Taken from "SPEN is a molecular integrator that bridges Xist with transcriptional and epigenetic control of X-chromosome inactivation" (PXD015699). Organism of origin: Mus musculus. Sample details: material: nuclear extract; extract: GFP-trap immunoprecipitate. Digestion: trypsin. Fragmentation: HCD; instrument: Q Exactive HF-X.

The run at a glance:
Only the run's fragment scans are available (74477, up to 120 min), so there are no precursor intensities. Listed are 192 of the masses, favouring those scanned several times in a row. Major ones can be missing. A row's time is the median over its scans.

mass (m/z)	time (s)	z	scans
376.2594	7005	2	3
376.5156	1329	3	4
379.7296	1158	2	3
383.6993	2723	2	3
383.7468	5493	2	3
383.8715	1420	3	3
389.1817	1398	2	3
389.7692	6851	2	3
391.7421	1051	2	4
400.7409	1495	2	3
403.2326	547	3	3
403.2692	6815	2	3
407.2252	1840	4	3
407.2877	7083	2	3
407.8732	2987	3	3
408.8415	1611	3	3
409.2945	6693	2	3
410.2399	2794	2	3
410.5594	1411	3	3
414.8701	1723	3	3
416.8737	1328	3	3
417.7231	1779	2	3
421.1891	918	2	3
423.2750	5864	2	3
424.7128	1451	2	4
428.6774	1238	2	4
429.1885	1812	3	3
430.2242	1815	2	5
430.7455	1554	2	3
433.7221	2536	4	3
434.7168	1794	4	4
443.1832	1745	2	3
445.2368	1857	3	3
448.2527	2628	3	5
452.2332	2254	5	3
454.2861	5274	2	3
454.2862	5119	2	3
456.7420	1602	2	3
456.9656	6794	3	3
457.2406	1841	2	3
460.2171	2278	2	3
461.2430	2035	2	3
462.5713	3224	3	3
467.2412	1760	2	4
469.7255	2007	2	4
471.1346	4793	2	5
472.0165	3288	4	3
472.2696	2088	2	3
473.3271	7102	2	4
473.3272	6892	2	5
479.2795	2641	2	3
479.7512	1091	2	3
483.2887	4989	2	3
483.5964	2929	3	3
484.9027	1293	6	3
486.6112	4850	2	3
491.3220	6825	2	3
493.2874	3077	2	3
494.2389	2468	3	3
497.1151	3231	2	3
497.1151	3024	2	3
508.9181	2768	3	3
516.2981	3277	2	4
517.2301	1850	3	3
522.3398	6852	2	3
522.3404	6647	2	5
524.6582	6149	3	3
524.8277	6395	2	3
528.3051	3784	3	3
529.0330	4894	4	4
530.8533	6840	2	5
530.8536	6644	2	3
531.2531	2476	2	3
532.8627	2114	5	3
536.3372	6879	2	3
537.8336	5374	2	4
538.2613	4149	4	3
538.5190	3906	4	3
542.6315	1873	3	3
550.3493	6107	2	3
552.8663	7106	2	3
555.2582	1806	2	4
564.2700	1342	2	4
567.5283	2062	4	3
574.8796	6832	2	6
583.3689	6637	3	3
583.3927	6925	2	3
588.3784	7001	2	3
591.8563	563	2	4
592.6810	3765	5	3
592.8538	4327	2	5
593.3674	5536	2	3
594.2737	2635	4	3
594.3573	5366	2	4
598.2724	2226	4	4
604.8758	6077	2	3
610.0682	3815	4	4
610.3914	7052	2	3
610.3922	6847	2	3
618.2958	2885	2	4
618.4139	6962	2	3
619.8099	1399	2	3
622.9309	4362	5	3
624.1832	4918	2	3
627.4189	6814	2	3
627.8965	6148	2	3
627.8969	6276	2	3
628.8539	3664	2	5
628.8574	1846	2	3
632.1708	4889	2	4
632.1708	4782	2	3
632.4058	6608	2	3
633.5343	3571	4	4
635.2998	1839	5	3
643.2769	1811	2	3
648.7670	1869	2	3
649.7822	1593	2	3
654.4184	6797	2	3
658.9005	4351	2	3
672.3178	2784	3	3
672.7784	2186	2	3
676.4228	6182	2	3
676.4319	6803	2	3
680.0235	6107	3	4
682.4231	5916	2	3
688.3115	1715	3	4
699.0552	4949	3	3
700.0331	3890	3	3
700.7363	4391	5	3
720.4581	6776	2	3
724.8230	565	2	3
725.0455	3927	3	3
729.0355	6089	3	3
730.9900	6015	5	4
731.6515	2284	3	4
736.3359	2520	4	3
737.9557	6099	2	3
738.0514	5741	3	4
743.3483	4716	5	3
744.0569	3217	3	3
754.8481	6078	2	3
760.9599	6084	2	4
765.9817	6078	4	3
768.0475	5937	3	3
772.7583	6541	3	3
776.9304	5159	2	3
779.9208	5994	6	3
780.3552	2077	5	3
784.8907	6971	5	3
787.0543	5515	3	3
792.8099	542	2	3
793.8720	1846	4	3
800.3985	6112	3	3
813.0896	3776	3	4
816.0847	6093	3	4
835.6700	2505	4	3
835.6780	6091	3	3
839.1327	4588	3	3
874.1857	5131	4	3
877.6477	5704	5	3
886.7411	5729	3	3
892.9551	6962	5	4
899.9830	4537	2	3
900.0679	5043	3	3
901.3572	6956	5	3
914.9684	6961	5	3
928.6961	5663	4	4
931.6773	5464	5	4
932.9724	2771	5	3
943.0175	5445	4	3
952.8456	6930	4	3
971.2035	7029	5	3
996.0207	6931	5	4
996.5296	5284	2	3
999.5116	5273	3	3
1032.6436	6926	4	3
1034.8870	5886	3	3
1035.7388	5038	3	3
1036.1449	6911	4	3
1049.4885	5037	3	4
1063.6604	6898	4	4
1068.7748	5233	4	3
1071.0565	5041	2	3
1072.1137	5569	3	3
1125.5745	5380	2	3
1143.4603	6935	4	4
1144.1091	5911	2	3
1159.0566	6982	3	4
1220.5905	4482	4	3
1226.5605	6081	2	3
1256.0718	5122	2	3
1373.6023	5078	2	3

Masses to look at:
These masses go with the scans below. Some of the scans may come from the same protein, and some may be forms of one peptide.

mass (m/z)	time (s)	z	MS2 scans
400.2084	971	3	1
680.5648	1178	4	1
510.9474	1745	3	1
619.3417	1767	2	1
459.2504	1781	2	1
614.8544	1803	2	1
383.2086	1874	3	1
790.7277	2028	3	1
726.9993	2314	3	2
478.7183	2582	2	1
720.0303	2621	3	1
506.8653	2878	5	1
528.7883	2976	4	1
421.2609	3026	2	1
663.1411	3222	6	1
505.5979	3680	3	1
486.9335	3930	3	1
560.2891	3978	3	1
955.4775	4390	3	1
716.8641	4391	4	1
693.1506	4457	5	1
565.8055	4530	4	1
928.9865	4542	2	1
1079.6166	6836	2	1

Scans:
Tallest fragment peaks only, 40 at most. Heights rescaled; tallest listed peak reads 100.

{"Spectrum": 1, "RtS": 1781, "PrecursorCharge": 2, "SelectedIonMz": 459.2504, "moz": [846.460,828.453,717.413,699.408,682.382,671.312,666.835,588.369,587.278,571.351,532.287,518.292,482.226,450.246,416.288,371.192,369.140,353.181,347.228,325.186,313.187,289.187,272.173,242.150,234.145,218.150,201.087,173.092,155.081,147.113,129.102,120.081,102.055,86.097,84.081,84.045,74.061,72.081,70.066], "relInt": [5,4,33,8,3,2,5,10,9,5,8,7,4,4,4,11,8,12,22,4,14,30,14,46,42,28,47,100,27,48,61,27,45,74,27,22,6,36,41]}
Sequences that fit:
1. AEEQLLSK: 99%
Peak labels: 84.05 [Imm-E-H2O], 84.08 [Imm-K-NH3], 86.10 [Imm-L/I], 102.06 [Imm-E], 129.10 [y1-H2O], 147.11 [y1], 173.09 [a2], 201.09 [b2], 234.15 [y2], 242.15 [QL internal], 347.23 [y3], 353.18 [EQL-H2O internal], 371.19 [EQL internal], 450.25 [precursor-H2O(2+)], 571.35 [y5-NH3], 588.37 [y5], 699.41 [y6-H2O], 717.41 [y6], 828.45 [y7-H2O], 846.46 [y7]

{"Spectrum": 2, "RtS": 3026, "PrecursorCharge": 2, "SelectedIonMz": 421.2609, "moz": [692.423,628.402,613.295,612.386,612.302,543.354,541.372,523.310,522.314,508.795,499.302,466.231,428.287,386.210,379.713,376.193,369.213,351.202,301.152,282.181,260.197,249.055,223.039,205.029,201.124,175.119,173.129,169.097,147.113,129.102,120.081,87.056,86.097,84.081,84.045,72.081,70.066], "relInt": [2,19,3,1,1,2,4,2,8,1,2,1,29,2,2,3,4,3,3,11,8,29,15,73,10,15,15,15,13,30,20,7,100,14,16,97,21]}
Sequences that fit:
1. GGVSLPALK: 99%
Peak labels: 70.07 [Imm-P], 72.08 [Imm-V], 84.08 [Imm-K-NH3], 86.10 [Imm-L/I], 87.06 [a2], 129.10 [y1-H2O], 147.11 [y1], 169.10 [PA internal], 173.13 [SL-CO internal], 201.12 [SL internal], 260.20 [y2], 282.18 [LPA internal], 301.15 [b4], 369.21 [SLPA internal], 428.29 [y4], 541.37 [y5], 628.40 [y6]

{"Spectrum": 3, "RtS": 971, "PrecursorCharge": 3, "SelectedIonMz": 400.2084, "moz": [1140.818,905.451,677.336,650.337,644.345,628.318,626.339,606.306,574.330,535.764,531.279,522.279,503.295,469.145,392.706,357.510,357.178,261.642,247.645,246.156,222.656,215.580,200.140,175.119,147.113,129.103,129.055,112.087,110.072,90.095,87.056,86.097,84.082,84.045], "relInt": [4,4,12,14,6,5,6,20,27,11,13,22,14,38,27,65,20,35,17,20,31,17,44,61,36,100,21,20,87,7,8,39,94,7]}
Sequences that fit:
1. HRVEAGMDRK: 99%
Peak labels: 84.05 [Imm-E-H2O], 84.08 [Imm-K-NH3], 110.07 [Imm-H], 112.09 [Imm-R-NH3], 129.10 [y1-H2O], 147.11 [y1], 261.64 [b4(2+)], 357.18 [VEAG internal], 522.28 [b4], 531.28 [y9(2+)], 606.31 [y5], 650.34 [b6], 677.34 [y6], 905.45 [y8]

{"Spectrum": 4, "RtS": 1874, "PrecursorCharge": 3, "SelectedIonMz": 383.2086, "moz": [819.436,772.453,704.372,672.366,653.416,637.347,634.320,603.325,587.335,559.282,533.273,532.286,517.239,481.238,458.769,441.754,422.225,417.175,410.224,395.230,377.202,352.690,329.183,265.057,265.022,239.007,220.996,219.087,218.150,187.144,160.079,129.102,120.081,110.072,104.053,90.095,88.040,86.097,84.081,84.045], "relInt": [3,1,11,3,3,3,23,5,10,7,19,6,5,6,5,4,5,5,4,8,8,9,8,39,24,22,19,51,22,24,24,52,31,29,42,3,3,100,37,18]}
Sequences that fit:
1. QTTITAHFTK: 90%
Peak labels: 84.05 [Imm-Q-NH3], 84.08 [Imm-K-NH3], 86.10 [Imm-L/I], 110.07 [Imm-H], 120.08 [Imm-F], 129.10 [y1-H2O], 352.69 [y6(2+)], 377.20 [b7(2+)], 395.23 [y3], 532.29 [y4], 603.33 [y5], 704.37 [y6]

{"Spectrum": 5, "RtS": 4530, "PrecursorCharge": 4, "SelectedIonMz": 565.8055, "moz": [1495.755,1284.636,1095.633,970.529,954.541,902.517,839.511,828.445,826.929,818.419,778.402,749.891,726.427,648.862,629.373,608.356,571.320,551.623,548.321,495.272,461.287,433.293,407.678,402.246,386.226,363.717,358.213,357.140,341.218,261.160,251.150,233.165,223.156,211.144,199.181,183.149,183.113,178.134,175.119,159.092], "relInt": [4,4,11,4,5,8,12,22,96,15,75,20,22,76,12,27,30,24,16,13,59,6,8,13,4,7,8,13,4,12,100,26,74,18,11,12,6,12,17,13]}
Sequences that fit:
1. HIPLFPGSDWRDLPNIQVR: 99%
Peak labels: 159.09 [Imm-W], 175.12 [y1], 183.15 [IP-CO internal], 211.14 [IP internal], 223.16 [a2], 233.17 [LF-CO internal], 251.15 [b2], 261.16 [LF internal], 341.22 [IQV internal], 357.14 [PGSD internal], 358.21 [PLF internal], 363.72 [y6(2+)], 402.25 [y3], 433.29 [a4], 461.29 [b4], 551.62 [y14(3+)], 608.36 [b5], 629.37 [y5], 648.86 [y10(2+)], 726.43 [y6], 749.89 [y12(2+)], 778.40 [y13(2+)], 818.42 [y14-NH3(2+)], 826.93 [y14(2+)], 839.51 [y7], 954.54 [y8]

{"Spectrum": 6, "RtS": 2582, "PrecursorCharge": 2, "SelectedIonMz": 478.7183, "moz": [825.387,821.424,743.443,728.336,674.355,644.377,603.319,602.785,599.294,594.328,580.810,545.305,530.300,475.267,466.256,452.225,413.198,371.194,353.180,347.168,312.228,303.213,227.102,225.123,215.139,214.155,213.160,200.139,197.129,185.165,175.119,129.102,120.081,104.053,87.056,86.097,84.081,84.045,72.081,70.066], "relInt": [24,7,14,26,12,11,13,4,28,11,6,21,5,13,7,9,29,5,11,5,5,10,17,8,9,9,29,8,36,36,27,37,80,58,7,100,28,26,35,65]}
Sequences that fit:
1. MPEFYNR: 99%
Peak labels: 70.07 [Imm-P], 84.05 [Imm-E-H2O], 87.06 [Imm-N], 104.05 [Imm-M], 120.08 [Imm-F], 175.12 [y1], 413.20 [y6(2+)], 452.23 [y3], 599.29 [y4], 728.34 [y5], 825.39 [y6]
Apparently also in the isolation window: QIEIQFAQGDRK (3+), giving 303.21 [y2], 371.19 [b3], 603.32 [y5], 674.36 [y6], 821.42 [y7]

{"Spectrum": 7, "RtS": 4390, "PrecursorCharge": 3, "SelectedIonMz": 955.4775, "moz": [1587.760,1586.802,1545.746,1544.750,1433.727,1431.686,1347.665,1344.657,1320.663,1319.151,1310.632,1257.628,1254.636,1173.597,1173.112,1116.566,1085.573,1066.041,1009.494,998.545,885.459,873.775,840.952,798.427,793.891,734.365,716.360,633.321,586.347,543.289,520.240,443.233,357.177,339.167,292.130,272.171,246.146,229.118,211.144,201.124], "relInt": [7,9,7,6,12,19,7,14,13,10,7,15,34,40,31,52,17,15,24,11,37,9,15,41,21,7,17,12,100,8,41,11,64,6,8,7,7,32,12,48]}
Sequences that fit:
1. DLQYITISKEELSSGDSLSPDPWKR: 99%
Peak labels: 201.12 [a2], 229.12 [b2], 292.13 [QY internal], 339.17 [b3-H2O], 357.18 [b3], 443.23 [y7(2+)], 520.24 [b4], 543.29 [y9(2+)], 586.35 [y4], 633.32 [b5], 734.37 [b6], 798.43 [y6], 885.46 [y7], 998.55 [y8], 1009.49 [y18(2+)], 1066.04 [y19(2+)], 1085.57 [y9], 1116.57 [y20(2+)], 1173.11 [y21(2+)], 1254.64 [y22(2+)], 1257.63 [y11], 1320.66 [b11], 1344.66 [y12], 1431.69 [y13]

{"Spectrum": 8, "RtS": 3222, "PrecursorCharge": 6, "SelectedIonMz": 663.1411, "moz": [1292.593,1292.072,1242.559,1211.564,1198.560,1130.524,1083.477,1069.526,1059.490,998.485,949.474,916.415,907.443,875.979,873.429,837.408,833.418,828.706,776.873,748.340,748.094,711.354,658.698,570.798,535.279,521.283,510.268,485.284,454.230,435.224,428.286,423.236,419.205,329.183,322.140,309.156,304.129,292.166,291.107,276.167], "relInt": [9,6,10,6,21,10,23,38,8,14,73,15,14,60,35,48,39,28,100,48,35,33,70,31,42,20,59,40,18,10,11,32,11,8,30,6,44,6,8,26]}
Sequences that fit:
1. QASDKEERPSQGDDSENSRLAAEVYKDMPETSFTR: 60%
Peak labels: 276.17 [y2], 419.21 [y7(2+)], 423.24 [y3], 510.27 [y4], 837.41 [y7], 998.49 [y17-H2O(2+)], 1083.48 [y9], 1211.56 [y10], 1242.56 [b23-NH3(2+)], 1292.07 [b24-NH3(2+)]

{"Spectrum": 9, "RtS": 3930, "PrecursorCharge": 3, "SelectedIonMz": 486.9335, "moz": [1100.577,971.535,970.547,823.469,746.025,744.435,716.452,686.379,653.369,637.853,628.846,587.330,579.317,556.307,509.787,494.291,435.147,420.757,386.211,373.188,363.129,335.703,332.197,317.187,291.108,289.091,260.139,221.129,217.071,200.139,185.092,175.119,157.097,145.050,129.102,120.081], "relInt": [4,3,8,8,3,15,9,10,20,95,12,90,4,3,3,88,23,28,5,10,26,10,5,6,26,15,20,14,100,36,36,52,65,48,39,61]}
Sequences that fit:
1. SPTWFGIPRLER: 99%
Peak labels: 120.08 [Imm-F], 157.10 [a2], 175.12 [y1], 185.09 [b2], 335.70 [y5(2+)], 420.76 [y7(2+)], 494.29 [y8(2+)], 587.33 [y9(2+)], 628.85 [y10-H2O(2+)], 637.85 [y10(2+)], 653.37 [y5-NH3], 686.38 [y11(2+)], 970.55 [y8-NH3]

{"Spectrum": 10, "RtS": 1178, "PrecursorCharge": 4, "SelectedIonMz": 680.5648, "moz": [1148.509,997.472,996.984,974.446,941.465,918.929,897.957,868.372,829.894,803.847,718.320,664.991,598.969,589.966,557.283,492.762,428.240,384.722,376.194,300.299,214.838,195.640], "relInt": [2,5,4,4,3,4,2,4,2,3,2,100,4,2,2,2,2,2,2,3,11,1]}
Sequences that fit:
1. RKPKEESEEGNSAESAAEERDQDK: 90%
Peak labels: 384.72 [b6(2+)], 428.24 [b7(2+)], 492.76 [b8(2+)], 557.28 [b9(2+)], 718.32 [y13(2+)], 803.85 [y15(2+)], 829.89 [b15(2+)], 868.37 [y16(2+)], 1148.51 [y10]

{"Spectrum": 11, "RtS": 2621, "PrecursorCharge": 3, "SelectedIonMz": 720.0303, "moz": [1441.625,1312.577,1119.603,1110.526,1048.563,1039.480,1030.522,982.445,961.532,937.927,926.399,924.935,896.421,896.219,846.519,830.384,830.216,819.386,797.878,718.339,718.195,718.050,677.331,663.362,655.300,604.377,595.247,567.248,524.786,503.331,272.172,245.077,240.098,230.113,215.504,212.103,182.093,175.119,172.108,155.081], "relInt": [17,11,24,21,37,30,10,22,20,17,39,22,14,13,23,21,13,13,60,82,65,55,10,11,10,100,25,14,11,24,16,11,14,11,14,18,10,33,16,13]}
Sequences that fit:
1. VNDEHPAYLASDEITTVRK: 99%
Peak labels: 503.33 [y4], 524.79 [y9(2+)], 567.25 [a5], 595.25 [b5], 604.38 [y5], 926.40 [b8], 961.53 [y8], 1039.48 [b9], 1048.56 [y9], 1110.53 [b10], 1119.60 [y10], 1312.58 [b12], 1441.63 [b13]

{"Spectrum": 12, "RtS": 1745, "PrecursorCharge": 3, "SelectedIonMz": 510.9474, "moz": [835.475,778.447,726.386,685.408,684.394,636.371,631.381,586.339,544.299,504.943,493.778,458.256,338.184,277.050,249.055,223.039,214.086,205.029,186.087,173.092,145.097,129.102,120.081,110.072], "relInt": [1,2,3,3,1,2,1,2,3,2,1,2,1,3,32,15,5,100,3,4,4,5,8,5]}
Sequences that fit:
1. QTTITAHFTKGPTK: 90%
Peak labels: 110.07 [Imm-H], 120.08 [Imm-F], 129.10 [y1-H2O], 458.26 [y8(2+)], 493.78 [y9(2+)], 504.94 [precursor-H2O(3+)], 544.30 [y10(2+)], 631.38 [y6], 778.45 [y7]

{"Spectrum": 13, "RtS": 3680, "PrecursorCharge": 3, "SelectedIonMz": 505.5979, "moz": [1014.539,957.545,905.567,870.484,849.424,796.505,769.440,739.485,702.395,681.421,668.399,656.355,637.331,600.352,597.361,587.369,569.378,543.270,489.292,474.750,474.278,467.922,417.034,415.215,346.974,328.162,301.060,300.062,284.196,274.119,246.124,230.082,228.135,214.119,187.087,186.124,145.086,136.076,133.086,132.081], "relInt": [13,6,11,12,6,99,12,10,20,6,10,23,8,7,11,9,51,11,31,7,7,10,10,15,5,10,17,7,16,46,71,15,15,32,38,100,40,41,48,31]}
Sequences that fit:
1. SWLNGSTLLQHMK: 99%
Peak labels: 246.12 [a2], 274.12 [b2], 415.22 [y3], 543.27 [y4], 656.36 [y5], 769.44 [y6], 870.48 [y7], 1014.54 [y9]

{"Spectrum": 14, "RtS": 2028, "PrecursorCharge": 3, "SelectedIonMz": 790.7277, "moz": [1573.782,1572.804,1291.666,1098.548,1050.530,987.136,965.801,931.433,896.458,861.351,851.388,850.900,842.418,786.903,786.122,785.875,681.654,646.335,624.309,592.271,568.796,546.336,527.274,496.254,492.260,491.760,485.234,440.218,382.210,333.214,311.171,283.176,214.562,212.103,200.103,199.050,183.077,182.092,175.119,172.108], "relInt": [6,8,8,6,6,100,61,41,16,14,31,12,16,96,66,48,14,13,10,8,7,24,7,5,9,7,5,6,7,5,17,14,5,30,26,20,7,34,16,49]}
Sequences that fit:
1. SSPNVANQPPSPGGKGPYTSGTAAK: 60%
Peak labels: 485.23 [b5], 646.34 [y14(2+)], 786.90 [b17(2+)], 842.42 [y18-NH3(2+)], 1098.55 [y23(2+)], 1291.67 [y14], 1572.80 [b17]

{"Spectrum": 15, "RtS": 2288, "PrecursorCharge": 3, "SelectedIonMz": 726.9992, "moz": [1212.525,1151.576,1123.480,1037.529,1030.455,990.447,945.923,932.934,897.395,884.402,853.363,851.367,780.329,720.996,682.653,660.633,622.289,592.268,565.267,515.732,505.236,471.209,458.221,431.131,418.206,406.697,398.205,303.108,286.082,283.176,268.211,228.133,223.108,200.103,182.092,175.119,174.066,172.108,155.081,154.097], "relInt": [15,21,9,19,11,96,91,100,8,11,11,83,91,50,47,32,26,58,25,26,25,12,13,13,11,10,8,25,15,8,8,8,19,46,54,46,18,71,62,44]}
Sequences that fit: no peptide assigned

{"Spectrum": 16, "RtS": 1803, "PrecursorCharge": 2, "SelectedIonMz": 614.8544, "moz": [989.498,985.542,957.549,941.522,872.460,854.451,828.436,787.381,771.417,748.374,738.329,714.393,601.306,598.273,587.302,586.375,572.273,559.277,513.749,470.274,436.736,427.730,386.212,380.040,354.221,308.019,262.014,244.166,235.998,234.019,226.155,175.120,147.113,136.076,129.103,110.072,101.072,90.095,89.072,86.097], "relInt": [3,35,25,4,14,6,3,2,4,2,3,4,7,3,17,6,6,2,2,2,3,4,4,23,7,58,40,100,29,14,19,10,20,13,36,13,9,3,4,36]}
Sequences that fit:
1. RASSQALGTIPK: 99%
Peak labels: 86.10 [Imm-L/I], 101.07 [Imm-Q], 129.10 [y1-H2O], 147.11 [y1], 226.16 [y2-H2O], 244.17 [y2], 386.21 [b8(2+)], 427.73 [b9-H2O(2+)], 436.74 [b9(2+)], 601.31 [b6], 714.39 [b7], 771.42 [b8], 854.45 [b9-H2O], 872.46 [b9], 957.55 [a10], 985.54 [b10]

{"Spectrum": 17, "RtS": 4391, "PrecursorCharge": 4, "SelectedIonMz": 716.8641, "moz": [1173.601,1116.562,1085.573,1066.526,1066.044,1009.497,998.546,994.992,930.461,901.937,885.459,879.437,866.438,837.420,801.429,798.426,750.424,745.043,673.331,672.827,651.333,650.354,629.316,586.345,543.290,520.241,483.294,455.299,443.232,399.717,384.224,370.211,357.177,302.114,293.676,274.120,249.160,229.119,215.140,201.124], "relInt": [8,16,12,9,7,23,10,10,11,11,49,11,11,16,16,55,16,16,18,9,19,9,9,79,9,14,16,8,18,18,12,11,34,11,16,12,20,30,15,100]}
Same neutral mass as scan 7, in a different charge state and at about the same time. Shared peaks include that scan's y7, y7(2+), y8, y9, y9(2+), y18(2+), y19(2+) and y20(2+).
Sequences that fit:
1. DLQYITISKEELSSGDSLSPDPWKR: 99%
Peak labels: 201.12 [a2], 215.14 [IT internal], 229.12 [b2], 293.68 [y4(2+)], 357.18 [b3], 399.72 [y6(2+)], 443.23 [y7(2+)], 520.24 [b4], 543.29 [y9(2+)], 586.35 [y4], 629.32 [y11(2+)], 672.83 [y12(2+)], 673.33 [y18(3+)], 798.43 [y6], 837.42 [y15(2+)], 879.44 [y23(3+)], 885.46 [y7], 901.94 [y16(2+)], 998.55 [y8], 1009.50 [y18(2+)], 1066.04 [y19(2+)], 1085.57 [y9], 1116.56 [y20(2+)]

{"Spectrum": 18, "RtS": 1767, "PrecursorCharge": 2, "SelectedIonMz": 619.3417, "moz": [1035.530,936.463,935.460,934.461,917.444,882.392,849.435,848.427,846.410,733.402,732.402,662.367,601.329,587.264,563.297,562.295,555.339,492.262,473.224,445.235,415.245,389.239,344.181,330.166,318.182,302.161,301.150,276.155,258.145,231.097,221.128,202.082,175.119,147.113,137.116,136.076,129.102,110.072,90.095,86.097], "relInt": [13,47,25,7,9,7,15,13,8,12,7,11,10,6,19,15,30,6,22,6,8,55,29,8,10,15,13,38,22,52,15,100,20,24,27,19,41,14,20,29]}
Sequences that fit:
1. K(+8.01)ALAAGGYDVEK(+8.01): 50%
2. ADRHPVTALEK selected as M+1: 5%
Different peptides fit this precursor.
Peak labels for the leading candidate: 86.10 [Imm-L/I], 136.08 [Imm-Y], 137.12 [y1-H2O], 846.41 [y8], 917.44 [y9]

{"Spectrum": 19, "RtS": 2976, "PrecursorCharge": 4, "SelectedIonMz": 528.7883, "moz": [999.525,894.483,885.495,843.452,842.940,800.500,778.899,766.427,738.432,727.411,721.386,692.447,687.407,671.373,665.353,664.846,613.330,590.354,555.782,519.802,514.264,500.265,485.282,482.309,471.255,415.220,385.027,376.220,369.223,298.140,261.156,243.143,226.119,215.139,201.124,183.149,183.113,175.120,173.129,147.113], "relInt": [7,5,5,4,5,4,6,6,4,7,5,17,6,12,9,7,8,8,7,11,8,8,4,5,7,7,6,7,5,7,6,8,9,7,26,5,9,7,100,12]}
Sequences that fit:
1. SLLNKDLSLENGTHTLTQK: 99%
Peak labels: 147.11 [y1], 173.13 [a2], 183.11 [b2-H2O], 201.12 [b2], 215.14 [TL internal], 243.14 [y6(3+)], 376.22 [y3], 471.26 [LNKD internal], 500.27 [y9(2+)], 555.78 [y10-H2O(2+)], 590.35 [y5], 613.33 [b17(3+)], 664.85 [y12(2+)], 665.35 [y12(2+)+i], 671.37 [b6], 721.39 [y13(2+)], 727.41 [y6], 778.90 [y14(2+)], 842.94 [y15(2+)], 999.53 [y9]
Apparently also in the isolation window: SPGRSPLAQPILPPR (3+), giving 175.12 [y1], 369.22 [y3], 482.31 [y4], 692.45 [y6], 766.43 [b8], 894.48 [b9]

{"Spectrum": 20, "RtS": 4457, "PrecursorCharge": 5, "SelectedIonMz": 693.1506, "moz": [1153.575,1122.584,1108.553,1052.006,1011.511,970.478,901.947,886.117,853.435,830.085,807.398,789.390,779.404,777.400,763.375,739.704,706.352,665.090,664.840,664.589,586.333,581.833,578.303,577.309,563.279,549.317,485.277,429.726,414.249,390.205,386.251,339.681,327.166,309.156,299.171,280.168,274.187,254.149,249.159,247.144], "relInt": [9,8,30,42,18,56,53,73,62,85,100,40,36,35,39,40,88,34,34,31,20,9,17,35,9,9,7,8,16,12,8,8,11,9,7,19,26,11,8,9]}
Sequences that fit:
1. SRGIYETPAGTILYHAHLDIEAFTMDREVR: 90%
Peak labels: 274.19 [y2], 280.17 [y4(2+)], 327.17 [TPAG internal], 386.25 [a4], 414.25 [b4], 549.32 [a5], 577.31 [b5], 706.35 [b6], 779.40 [a7], 789.39 [b7-H2O], 807.40 [b7], 853.44 [y22(3+)], 901.95 [y15(2+)], 970.48 [y16(2+)], 1052.01 [y17(2+)], 1108.55 [y18(2+)]

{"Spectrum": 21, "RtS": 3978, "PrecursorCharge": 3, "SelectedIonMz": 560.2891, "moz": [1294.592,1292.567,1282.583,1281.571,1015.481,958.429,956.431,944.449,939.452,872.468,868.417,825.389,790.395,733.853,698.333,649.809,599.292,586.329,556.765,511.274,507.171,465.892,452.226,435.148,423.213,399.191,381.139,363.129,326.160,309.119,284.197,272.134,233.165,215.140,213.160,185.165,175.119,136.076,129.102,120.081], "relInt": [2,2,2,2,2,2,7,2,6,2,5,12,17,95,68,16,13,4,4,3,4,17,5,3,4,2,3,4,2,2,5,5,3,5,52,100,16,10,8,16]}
Compared with scan 6, this peptide measures about 722.42 Da heavier. Shared peaks include scan 6's y1, y3, y4 and y6.
Sequences that fit:
1. VIAPWRMPEFYNR: 99%
Peak labels: 120.08 [Imm-F], 136.08 [Imm-Y], 175.12 [y1], 185.17 [a2], 213.16 [b2], 272.13 [y2-NH3], 284.20 [b3], 452.23 [y3], 465.89 [y10(3+)], 511.27 [APWR internal], 556.77 [y8(2+)], 599.29 [y4], 649.81 [y9(2+)], 698.33 [y10(2+)], 733.85 [y11(2+)], 790.40 [y12(2+)], 825.39 [y6], 956.43 [y7], 1281.57 [y9-NH3], 1282.58 [y9-NH3+i]

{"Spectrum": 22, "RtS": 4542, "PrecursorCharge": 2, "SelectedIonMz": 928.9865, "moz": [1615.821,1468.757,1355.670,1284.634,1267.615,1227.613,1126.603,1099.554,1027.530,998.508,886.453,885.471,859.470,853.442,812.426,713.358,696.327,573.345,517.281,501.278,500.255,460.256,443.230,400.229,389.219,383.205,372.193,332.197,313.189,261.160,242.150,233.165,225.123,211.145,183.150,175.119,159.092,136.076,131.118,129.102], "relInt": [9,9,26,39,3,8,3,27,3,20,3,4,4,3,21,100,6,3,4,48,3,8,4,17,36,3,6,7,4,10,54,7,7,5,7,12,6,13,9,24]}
Sequences that fit:
1. LQFLAGQTWVPDTPQR: 99%
Peak labels: 159.09 [Imm-W], 175.12 [y1], 225.12 [b2-NH3], 233.17 [FL-CO internal], 242.15 [b2], 261.16 [FL internal], 332.20 [FLA internal], 372.19 [b3-NH3], 383.21 [y3-NH3], 389.22 [b3], 400.23 [y3], 460.26 [QFLA internal], 501.28 [y4], 573.35 [b5], 696.33 [y6-NH3], 713.36 [y6], 812.43 [y7], 859.47 [b8], 998.51 [y8], 1027.53 [b9-H2O], 1099.55 [y9], 1126.60 [b10-H2O], 1227.61 [y10], 1267.62 [y11-NH3], 1284.63 [y11], 1355.67 [y12], 1468.76 [y13], 1615.82 [y14]

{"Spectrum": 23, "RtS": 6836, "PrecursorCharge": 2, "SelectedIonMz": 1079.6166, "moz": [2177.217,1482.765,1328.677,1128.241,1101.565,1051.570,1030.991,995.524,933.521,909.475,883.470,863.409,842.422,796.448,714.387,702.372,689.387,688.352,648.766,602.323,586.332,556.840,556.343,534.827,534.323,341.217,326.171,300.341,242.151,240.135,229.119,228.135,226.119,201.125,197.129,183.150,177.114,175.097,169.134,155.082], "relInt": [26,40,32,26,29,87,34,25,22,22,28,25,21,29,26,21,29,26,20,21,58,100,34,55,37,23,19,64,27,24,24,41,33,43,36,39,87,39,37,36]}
Sequences that fit: none found

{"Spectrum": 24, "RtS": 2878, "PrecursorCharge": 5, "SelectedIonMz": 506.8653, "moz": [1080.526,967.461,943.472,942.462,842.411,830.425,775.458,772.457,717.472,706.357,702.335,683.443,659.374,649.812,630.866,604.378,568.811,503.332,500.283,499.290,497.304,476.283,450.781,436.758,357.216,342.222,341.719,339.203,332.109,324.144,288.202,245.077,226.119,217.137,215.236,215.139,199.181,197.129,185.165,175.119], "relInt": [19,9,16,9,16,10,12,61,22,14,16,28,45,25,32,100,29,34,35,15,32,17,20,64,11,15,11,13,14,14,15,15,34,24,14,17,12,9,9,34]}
Compared with scan 11, this peptide measures about 372.22 Da heavier. The peaks in common include that scan's y4 and y5. Shifted by that mass: that scan's b5 to 967.46 (b8 here).
Sequences that fit:
1. MLKVNDEHPAYLASDEITTVRK: 90%
Peak labels: 217.14 [a2], 332.11 [SDE internal], 503.33 [y4], 604.38 [y5], 649.81 [b11(2+)], 706.36 [b12(2+)], 717.47 [y6], 967.46 [b8]

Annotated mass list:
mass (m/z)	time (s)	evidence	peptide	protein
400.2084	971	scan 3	HRVEAGMDRK	Afdn
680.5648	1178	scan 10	RKPKEESEEGNSAESAAEERDQDK	Dnmt1
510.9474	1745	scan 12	QTTITAHFTKGPTK	Dnmt1
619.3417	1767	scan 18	K(+8.01)ALAAGGYDVEK(+8.01) (uncertain)	H1-5, if the peptide is right
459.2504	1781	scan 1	AEEQLLSK	Mcrs1
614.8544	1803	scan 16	RASSQALGTIPK	Mcrs1
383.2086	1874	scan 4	QTTITAHFTK	Dnmt1
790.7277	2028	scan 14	SSPNVANQPPSPGGKGPYTSGTAAK (uncertain)	Afdn, if the peptide is right
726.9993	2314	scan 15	not assigned	-
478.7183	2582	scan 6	MPEFYNR	Ass1
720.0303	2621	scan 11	VNDEHPAYLASDEITTVRK	Opa1
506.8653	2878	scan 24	MLKVNDEHPAYLASDEITTVRK	Opa1
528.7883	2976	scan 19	SLLNKDLSLENGTHTLTQK	Dnmt1
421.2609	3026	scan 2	GGVSLPALK	H1-5
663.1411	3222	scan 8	QASDKEERPSQGDDSENSRLAAEVYKDMPETSFTR (uncertain)	Afdn, if the peptide is right
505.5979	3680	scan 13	SWLNGSTLLQHMK	Fbxl18
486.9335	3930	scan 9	SPTWFGIPRLER	Gtf2i
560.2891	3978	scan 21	VIAPWRMPEFYNR	Ass1
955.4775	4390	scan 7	DLQYITISKEELSSGDSLSPDPWKR	Afdn
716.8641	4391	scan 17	DLQYITISKEELSSGDSLSPDPWKR	Afdn
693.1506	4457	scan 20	SRGIYETPAGTILYHAHLDIEAFTMDREVR	Ass1
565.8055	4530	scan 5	HIPLFPGSDWRDLPNIQVR	Dnmt1
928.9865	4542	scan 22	LQFLAGQTWVPDTPQR	Dppa2
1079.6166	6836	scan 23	not assigned	-

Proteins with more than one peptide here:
- Scans 1 and 16: 2 peptides of Microspherule protein 1 (Mcrs1, Q99L90). These scans cover residues 33-44 and 212-219 of its 462 residues.
- Scans 3, 7 and 17: 2 peptides of Afadin (Afdn, Q9QZQ1). These scans cover residues 1290-1299 and 1492-1516 of its 1820 residues. Scans 8 and 14 may belong here too.
- Scans 4, 5, 10, 12 and 19: 5 peptides of DNA (cytosine-5)-methyltransferase 1 (Dnmt1, P13864). These scans cover residues 84-102, 162-199 and 1430-1448 of its 1620 residues.
- Scans 6, 20 and 21: 3 peptides of Argininosuccinate synthase (Ass1, P16460). These scans cover residues 141-153 and 278-307 of its 412 residues.
- Scans 11 and 24: 2 peptides of Dynamin-like GTPase OPA1, mitochondrial (Opa1, P58281). These scans cover residues 798-819 of its 960 residues.